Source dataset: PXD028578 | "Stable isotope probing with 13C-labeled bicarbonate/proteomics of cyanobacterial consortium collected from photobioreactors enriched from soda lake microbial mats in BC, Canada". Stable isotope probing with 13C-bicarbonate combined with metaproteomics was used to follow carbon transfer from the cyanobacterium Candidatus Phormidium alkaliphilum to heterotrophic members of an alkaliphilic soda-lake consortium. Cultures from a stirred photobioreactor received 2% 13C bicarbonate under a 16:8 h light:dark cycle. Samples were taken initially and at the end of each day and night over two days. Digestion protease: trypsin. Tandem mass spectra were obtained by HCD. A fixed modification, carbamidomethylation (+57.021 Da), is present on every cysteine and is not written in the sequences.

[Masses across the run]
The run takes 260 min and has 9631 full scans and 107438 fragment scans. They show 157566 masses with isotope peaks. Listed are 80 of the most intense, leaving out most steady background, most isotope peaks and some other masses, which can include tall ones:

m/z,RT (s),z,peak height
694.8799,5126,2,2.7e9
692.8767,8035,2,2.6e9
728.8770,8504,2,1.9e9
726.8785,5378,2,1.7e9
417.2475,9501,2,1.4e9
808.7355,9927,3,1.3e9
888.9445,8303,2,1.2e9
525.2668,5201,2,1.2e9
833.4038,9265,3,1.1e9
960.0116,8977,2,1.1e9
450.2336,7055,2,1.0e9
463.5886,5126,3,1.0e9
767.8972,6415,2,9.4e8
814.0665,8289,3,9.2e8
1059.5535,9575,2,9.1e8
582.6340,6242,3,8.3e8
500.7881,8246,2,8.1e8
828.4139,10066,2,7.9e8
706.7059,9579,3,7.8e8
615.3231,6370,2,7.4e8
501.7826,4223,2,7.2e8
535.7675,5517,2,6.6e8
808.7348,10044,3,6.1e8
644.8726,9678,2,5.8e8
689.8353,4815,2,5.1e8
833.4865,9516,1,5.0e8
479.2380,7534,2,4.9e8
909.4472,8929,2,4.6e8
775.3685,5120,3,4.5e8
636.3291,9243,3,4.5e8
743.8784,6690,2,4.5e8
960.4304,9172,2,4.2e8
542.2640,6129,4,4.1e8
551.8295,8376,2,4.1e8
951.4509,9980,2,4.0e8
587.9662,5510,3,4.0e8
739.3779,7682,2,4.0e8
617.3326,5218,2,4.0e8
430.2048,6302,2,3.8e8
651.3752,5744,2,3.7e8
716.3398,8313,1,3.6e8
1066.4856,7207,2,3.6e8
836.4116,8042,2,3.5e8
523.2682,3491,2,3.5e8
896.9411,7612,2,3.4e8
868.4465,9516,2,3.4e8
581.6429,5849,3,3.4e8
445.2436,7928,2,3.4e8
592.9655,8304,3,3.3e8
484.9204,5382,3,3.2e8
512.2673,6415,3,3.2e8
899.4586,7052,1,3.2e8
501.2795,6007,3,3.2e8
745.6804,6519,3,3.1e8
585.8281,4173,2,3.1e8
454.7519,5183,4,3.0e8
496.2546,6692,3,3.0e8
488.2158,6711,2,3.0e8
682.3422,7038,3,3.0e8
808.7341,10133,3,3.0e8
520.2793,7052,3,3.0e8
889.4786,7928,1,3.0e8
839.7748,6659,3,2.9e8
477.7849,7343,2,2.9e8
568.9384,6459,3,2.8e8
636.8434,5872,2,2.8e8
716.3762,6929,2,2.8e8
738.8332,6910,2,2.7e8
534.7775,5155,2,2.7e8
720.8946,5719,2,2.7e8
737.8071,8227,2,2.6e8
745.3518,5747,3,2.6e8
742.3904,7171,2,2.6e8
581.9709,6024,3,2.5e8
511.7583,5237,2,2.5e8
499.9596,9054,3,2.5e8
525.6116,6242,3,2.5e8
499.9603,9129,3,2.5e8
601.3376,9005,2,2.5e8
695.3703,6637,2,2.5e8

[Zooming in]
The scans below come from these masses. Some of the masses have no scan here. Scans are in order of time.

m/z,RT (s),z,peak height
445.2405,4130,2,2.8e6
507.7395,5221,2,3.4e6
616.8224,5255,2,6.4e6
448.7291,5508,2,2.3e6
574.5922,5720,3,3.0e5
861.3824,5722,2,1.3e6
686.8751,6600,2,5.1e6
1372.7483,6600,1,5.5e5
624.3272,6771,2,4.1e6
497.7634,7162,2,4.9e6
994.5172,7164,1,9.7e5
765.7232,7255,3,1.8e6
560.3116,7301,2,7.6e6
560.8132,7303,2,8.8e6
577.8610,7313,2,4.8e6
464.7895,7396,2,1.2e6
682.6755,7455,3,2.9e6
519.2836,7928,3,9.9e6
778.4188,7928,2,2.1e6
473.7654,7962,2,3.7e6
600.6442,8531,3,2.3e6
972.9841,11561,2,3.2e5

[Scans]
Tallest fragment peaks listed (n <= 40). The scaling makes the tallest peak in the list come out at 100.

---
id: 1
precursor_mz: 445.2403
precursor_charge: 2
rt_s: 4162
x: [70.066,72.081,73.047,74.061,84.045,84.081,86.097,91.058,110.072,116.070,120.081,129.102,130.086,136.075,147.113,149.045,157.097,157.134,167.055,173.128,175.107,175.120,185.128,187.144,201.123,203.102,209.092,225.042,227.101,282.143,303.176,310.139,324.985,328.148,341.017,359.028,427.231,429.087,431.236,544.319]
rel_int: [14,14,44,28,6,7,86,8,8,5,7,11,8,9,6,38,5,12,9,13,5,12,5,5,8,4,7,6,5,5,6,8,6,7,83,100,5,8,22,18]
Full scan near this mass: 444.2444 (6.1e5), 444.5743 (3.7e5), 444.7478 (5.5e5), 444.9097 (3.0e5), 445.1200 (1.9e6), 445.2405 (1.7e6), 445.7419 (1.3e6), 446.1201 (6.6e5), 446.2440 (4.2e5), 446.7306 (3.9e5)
Best match: (+42.01)-TTTLQQR
Reliability: confident
Assigned peaks: y1 at 175.120; y2 at 303.176; y3 at 431.236; y4 at 544.319; b2-H2O at 227.101; b3-H2O at 328.148; a1 at 116.070; Imm-T at 74.061; Imm-Q-NH3 at 84.045; Imm-L/I at 86.097

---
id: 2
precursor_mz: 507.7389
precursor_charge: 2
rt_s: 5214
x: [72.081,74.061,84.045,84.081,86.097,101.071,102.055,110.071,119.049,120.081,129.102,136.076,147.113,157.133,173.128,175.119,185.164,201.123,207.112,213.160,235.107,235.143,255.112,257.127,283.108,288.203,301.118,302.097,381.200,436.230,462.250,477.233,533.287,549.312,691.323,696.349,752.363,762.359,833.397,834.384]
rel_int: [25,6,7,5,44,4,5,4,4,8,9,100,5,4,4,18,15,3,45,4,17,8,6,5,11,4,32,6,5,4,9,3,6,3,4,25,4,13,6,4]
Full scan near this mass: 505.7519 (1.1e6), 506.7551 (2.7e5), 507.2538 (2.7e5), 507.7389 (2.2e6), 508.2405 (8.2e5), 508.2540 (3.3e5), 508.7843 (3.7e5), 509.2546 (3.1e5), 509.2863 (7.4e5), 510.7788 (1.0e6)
Best match: not identified

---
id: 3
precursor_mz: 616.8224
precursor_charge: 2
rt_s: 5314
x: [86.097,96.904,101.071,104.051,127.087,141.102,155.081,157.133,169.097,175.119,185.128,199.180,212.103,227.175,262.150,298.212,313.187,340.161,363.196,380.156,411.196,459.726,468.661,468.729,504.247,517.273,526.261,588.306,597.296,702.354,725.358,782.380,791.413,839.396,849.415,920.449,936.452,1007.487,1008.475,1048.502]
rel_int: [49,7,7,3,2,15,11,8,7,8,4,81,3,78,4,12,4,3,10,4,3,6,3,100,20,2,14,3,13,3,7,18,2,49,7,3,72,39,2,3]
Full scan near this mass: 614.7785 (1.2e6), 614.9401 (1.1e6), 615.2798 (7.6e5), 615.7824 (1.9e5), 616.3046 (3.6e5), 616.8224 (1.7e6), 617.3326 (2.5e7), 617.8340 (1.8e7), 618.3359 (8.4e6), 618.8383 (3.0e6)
Best match: AIQAFNAAEAAR
Reliability: probable
Assigned peaks: y1 at 175.119; y5 at 517.273; y6 at 588.306; y7 at 702.354; y8 at 849.415; y9 at 920.449; y10 at 1048.502; b2 at 185.128; b3 at 313.187; a2 at 157.133; Imm-L/I at 86.097; Imm-Q at 101.071

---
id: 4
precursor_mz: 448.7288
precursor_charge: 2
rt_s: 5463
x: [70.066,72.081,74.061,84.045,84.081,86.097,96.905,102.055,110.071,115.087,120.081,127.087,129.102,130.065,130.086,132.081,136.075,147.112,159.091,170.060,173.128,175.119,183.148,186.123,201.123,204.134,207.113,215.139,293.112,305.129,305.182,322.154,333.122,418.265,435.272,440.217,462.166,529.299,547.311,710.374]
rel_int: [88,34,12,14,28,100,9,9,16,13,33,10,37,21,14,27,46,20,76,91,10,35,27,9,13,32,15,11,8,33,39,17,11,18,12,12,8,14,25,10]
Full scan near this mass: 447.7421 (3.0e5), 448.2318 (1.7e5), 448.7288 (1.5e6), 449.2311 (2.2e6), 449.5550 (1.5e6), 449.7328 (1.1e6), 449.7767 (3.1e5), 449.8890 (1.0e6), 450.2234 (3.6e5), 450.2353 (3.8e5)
Best match: WYELTGK
Reliability: confident
Assigned peaks: y1 at 147.112; y2 at 204.134; y3 at 305.182; y4 at 418.265; y5 at 547.311; y6 at 710.374; y1-H2O at 129.102; y1-NH3 at 130.086; y2-H2O at 186.123; y4-NH3++ at 201.123; y5-H2O at 529.299; a2 at 322.154; prec-NH3++ at 440.217; internal LT at 215.139; internal YE at 293.112; Imm-T at 74.061; Imm-E-H2O at 84.045; Imm-K-NH3 at 84.081; Imm-L/I at 86.097; Imm-E at 102.055; Imm-Y at 136.075; Imm-W at 159.091

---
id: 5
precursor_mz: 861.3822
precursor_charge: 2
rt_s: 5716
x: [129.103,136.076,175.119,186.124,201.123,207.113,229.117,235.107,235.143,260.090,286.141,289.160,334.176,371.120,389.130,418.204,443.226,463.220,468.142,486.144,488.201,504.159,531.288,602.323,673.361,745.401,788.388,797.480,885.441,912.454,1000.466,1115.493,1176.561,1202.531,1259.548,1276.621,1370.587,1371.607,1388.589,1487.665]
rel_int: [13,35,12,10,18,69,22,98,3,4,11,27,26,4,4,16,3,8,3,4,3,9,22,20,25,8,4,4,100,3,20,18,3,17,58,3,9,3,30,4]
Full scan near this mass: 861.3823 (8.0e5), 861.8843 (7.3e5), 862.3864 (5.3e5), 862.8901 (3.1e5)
Best match: AYVEGSDDPDAALENR
Reliability: confident
Assigned peaks: y1 at 175.119; y2 at 289.160; y3 at 418.204; y4 at 531.288; y5 at 602.323; y6 at 673.361; y7 at 788.388; y8 at 885.441; y8++ at 443.226; y9 at 1000.466; y10 at 1115.493; y11 at 1202.531; y12 at 1259.548; y13 at 1388.589; y14 at 1487.665; b2 at 235.107; b3 at 334.176; b4 at 463.220; y13-H2O at 1370.587; a2 at 207.113; internal VE-CO at 201.123; internal VE at 229.117; internal GSD at 260.090; internal VEG at 286.141; internal EGSD at 389.130; Imm-Y at 136.076

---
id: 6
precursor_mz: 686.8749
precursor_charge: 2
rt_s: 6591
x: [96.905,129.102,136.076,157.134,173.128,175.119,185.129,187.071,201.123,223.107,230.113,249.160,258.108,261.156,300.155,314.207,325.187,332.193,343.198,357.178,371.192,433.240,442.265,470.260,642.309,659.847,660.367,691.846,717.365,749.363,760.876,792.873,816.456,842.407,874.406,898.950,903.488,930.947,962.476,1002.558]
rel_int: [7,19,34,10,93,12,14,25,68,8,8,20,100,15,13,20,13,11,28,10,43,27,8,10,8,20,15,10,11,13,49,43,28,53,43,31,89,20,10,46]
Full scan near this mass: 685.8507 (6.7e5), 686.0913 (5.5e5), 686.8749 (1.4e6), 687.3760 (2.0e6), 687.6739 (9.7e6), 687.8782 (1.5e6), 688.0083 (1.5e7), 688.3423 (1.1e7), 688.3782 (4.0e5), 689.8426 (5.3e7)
Best match: ADALVSGVNITANK
Reliability: confident
Assigned peaks: y2 at 261.156; y3 at 332.193; y4 at 433.240; y6 at 660.367; y8 at 816.456; y9 at 903.488; y10 at 1002.558; b2 at 187.071; b3 at 258.108; b4 at 371.192; b5 at 470.260; y1-H2O at 129.102; a3 at 230.113; a4 at 343.198; a5 at 442.265; internal DAL at 300.155

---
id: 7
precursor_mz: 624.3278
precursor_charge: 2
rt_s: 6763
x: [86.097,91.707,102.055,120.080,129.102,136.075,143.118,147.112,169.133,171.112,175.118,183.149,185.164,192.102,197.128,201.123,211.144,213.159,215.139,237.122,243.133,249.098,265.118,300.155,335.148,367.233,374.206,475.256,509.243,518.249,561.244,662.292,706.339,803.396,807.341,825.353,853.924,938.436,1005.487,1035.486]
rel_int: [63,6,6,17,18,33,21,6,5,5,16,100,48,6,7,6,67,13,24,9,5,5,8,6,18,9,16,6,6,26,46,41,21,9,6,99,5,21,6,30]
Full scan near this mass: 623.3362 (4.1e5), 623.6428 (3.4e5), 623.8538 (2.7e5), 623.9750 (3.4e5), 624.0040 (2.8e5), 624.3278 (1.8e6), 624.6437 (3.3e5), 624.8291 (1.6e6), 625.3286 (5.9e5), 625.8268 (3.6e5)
Best match: VIPLYTPECR
Reliability: confident
Assigned peaks: y1 at 175.118; y2 at 335.148; y4 at 561.244; y5 at 662.292; y6 at 825.353; y7 at 938.436; y8 at 1035.486; y8++ at 518.249; b2 at 213.159; y6-H2O at 807.341; y8-H2O++ at 509.243; a2 at 185.164; internal IP-CO at 183.149; internal IP at 211.144; internal YT-CO at 237.122; internal YT at 265.118; internal PLY at 374.206; internal PLYT at 475.256; Imm-L/I at 86.097; Imm-E at 102.055; Imm-Y at 136.075

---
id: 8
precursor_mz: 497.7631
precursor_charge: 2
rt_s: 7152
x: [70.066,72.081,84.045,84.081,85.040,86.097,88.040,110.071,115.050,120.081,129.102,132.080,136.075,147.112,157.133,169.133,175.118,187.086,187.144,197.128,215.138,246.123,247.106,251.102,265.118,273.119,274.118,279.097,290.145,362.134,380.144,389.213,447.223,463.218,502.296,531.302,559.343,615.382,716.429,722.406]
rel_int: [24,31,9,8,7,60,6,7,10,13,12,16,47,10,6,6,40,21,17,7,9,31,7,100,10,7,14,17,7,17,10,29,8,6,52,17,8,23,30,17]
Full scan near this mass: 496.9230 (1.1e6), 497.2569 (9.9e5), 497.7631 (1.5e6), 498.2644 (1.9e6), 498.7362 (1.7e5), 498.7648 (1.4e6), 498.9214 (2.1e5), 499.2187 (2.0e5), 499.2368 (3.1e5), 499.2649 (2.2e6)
Best match: DYTLIVDR
Reliability: confident
Assigned peaks: y1 at 175.118; y2 at 290.145; y3 at 389.213; y4 at 502.296; y5 at 615.382; y6 at 716.429; b2 at 279.097; b3 at 380.144; y2-NH3 at 273.119; b3-H2O at 362.134; a1 at 88.040; a2 at 251.102; internal TL-CO at 187.144; internal TL-H2O at 197.128; internal TL at 215.138; internal YT-H2O at 247.106; internal YT at 265.118; Imm-V at 72.081; Imm-L/I at 86.097; Imm-Y at 136.075

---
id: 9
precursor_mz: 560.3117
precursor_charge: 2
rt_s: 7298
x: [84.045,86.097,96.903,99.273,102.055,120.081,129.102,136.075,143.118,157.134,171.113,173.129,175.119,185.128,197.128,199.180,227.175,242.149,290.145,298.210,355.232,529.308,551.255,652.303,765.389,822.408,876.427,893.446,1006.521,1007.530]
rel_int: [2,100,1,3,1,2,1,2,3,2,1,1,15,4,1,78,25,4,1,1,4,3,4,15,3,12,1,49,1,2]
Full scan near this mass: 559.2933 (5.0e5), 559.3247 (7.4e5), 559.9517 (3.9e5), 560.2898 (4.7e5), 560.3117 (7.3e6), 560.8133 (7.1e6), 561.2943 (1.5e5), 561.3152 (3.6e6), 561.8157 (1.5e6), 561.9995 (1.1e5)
Best match: IIAGLTNFDR
Reliability: confident
Assigned peaks: y1 at 175.119; y2 at 290.145; y4 at 551.255; y5 at 652.303; y6 at 765.389; y7 at 822.408; y8 at 893.446; y9 at 1006.521; b2 at 227.175; b3 at 298.210; b4 at 355.232; a2 at 199.180; internal GL-CO at 143.118; internal IA-CO at 157.134; internal GL at 171.113; internal IA at 185.128; internal IAG at 242.149; Imm-L/I at 86.097; Imm-F at 120.081

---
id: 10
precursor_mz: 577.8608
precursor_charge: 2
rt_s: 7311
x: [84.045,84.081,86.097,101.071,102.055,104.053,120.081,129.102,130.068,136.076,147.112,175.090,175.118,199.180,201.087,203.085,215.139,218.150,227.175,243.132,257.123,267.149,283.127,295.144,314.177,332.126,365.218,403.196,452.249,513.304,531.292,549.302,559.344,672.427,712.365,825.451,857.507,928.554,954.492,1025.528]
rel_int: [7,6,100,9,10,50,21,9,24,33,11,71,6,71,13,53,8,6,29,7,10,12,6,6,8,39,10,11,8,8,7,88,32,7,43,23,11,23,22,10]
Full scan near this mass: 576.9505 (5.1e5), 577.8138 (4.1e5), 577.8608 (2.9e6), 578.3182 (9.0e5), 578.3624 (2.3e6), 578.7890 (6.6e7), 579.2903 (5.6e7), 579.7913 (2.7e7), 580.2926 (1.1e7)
Best match: LLAGQIPTTLK
Reliability: confident
Assigned peaks: y1 at 147.112; y5 at 559.344; y6 at 672.427; y8 at 857.507; b2 at 227.175; y1-H2O at 129.102; a2 at 199.180; internal AGQ at 257.123; Imm-Q-NH3 at 84.045; Imm-K-NH3 at 84.081; Imm-L/I at 86.097; Imm-Q at 101.071
Further peaks fit a co-eluting peptide: MAELYPSFAK, charge 2, m/z 578.79; its peaks: b2 at 203.085; y2 at 218.150; b3 at 332.126; y3 at 365.218; y4 at 452.249; y5 at 549.302; y6 at 712.365; y7 at 825.451; y8 at 954.492; y9 at 1025.528

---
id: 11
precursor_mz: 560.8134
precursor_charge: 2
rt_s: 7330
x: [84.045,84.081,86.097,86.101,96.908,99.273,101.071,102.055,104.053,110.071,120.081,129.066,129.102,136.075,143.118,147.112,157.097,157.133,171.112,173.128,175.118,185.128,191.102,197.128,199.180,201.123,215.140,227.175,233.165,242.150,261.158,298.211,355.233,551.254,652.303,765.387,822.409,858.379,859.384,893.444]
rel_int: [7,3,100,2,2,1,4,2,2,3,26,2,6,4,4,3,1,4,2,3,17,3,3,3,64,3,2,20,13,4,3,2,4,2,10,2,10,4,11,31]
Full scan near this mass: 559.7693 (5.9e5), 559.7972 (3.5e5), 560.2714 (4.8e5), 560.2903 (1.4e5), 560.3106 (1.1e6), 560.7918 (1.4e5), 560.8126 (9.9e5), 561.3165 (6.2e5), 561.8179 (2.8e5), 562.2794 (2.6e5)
Best match: IIAGLTNFDR picked at isotope +1
Reliability: confident
Assigned peaks: y1 at 175.118; y4 at 551.254; y5 at 652.303; y6 at 765.387; y7 at 822.409; y8 at 893.444; b2 at 227.175; b3 at 298.211; b4 at 355.233; a2 at 199.180; internal AG-CO at 101.071; internal AG at 129.066; internal GL-CO at 143.118; internal IA-CO at 157.133; internal GL at 171.112; internal IA at 185.128; internal LT-H2O at 197.128; internal LT at 215.140; internal IAG at 242.150; Imm-L/I at 86.097; Imm-F at 120.081

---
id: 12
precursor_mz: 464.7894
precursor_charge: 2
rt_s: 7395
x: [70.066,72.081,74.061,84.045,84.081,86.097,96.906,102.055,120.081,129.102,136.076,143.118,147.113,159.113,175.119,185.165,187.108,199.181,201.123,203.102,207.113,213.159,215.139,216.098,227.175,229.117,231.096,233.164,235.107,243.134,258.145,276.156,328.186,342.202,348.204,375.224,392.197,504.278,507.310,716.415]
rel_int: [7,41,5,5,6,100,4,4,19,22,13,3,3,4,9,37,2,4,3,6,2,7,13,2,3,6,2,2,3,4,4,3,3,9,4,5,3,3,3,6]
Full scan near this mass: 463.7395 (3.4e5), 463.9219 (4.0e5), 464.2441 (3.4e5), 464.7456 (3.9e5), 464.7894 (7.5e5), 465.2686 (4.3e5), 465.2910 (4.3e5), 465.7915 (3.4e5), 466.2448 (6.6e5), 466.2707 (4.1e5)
Best match: LVDLLVEK
Reliability: confident
Assigned peaks: y1 at 147.113; y2 at 276.156; y3 at 375.224; y6 at 716.415; b2 at 213.159; b3 at 328.186; y1-H2O at 129.102; y2-H2O at 258.145; a2 at 185.165; internal LL-CO at 199.181; internal DL-CO at 201.123; internal LL at 227.175; internal DL at 229.117; internal DLL at 342.202; Imm-V at 72.081; Imm-E-H2O at 84.045; Imm-K-NH3 at 84.081; Imm-L/I at 86.097; Imm-E at 102.055

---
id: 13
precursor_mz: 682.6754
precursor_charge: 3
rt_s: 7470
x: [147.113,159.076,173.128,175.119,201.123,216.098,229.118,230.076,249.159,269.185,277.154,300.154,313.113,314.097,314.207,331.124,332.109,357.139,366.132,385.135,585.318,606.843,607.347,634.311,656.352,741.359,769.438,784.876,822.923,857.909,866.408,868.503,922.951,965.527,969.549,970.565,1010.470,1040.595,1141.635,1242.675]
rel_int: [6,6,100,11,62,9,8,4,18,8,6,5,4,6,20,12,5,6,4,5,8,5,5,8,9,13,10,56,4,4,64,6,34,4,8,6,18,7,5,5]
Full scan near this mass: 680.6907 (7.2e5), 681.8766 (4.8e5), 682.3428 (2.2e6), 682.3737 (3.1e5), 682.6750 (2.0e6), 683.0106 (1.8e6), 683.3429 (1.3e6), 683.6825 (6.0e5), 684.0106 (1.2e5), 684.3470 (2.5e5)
Best match: no confident match
Part of the spectrum fits: TNDAAGDGTTTATVLAHAMVK, charge 3, m/z 682.34; its peaks: y1 at 147.113; b2 at 216.098; b3 at 331.124; y5 at 585.318; y6 at 656.352; y7 at 769.438; y8 at 868.503; y9 at 969.549; y10 at 1040.595; y11 at 1141.635

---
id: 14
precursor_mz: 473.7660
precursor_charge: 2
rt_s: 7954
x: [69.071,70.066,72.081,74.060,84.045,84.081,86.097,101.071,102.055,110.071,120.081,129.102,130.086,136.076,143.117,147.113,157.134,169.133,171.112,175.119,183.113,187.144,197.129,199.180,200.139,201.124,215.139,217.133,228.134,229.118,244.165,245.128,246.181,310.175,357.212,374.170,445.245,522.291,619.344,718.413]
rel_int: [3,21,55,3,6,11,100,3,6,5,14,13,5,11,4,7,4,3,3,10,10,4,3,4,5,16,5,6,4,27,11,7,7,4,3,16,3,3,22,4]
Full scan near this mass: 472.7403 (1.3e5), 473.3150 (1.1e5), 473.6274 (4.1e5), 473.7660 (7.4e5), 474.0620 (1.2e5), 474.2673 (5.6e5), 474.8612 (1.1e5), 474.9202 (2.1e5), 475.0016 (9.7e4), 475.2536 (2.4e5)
Best match: LDVPFEVK
Reliability: confident
Assigned peaks: y1 at 147.113; y2 at 246.181; y4 at 522.291; y5 at 619.344; y5++ at 310.175; y6 at 718.413; b2 at 229.118; y1-H2O at 129.102; y1-NH3 at 130.086; y3-H2O at 357.212; a2 at 201.124; internal VP-CO at 169.133; internal VP at 197.129; internal PF-CO at 217.133; internal PF at 245.128; internal PFE at 374.170; Imm-P at 70.066; Imm-V at 72.081; Imm-E-H2O at 84.045; Imm-K-NH3 at 84.081; Imm-L/I at 86.097; Imm-E at 102.055; Imm-F at 120.081

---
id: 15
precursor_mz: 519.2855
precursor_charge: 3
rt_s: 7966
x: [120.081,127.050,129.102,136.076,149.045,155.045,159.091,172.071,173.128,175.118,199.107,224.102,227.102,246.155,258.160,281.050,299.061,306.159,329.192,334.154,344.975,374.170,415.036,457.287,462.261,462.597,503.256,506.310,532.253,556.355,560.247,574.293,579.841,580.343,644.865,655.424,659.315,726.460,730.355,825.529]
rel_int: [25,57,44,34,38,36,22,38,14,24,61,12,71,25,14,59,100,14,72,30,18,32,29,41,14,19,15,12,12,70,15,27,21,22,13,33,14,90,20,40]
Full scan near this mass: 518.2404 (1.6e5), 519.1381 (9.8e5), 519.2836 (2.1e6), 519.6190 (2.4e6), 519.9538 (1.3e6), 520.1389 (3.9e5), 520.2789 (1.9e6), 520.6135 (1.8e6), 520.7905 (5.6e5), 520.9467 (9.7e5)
Best match: GNPEFWVAVVKPGR
Reliability: confident
Assigned peaks: y1 at 175.118; y3 at 329.192; y4 at 457.287; y5 at 556.355; y6 at 655.424; y7 at 726.460; y8 at 825.529; y9++ at 506.310; y10++ at 579.841; y12+++ at 462.261; b2 at 172.071; b2-NH3 at 155.045; internal PEF at 374.170; internal PEFW at 560.247; internal PEFWV at 659.315; internal PEFWVA at 730.355; Imm-F at 120.081; Imm-W at 159.091; y12+++ 13C at 462.597; y10++ 13C at 580.343

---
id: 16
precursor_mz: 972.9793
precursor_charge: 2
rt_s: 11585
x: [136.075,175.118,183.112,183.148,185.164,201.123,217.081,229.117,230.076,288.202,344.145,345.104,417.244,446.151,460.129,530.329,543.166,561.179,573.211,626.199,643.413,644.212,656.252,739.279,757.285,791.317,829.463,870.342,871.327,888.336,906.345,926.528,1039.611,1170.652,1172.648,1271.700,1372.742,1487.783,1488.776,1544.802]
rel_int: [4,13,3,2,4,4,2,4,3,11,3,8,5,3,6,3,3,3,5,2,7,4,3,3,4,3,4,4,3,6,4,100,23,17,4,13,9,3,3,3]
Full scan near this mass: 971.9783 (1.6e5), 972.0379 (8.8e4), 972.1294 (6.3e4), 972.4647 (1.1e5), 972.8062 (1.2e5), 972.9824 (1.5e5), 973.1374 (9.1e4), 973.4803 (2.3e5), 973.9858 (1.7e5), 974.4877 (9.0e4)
Best match: IDDGGDTTMLPGELIELR
Reliability: confident
Assigned peaks: y1 at 175.118; y2 at 288.202; y3 at 417.244; y4 at 530.329; y5 at 643.413; y8 at 926.528; y9 at 1039.611; y10 at 1170.652; y11 at 1271.700; y12 at 1372.742; y13 at 1487.783; y14 at 1544.802; b2 at 229.117; b3 at 344.145; b6 at 573.211; b9 at 906.345; b7-H2O at 656.252; b9-H2O at 888.336; a2 at 201.123; internal DT at 217.081; internal DGG at 230.076; internal DDGG at 345.104; y13 13C at 1488.776

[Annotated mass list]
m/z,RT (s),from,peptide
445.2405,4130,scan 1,(+42.01)-TTTLQQR
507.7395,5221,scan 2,not assigned
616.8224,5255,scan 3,AIQAFNAAEAAR
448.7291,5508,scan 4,WYELTGK
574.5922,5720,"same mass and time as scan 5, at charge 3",AYVEGSDDPDAALENR
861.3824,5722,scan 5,AYVEGSDDPDAALENR
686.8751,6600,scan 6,ADALVSGVNITANK
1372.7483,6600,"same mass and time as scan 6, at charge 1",ADALVSGVNITANK
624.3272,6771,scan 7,VIPLYTPECR
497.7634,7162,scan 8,DYTLIVDR
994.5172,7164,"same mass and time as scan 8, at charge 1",DYTLIVDR
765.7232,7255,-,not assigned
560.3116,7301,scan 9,IIAGLTNFDR
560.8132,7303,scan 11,IIAGLTNFDR picked at isotope +1
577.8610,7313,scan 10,LLAGQIPTTLK
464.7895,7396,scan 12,LVDLLVEK
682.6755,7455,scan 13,not assigned
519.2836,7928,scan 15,GNPEFWVAVVKPGR
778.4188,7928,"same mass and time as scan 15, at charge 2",GNPEFWVAVVKPGR
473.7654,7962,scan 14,LDVPFEVK
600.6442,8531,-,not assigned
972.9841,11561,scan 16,IDDGGDTTMLPGELIELR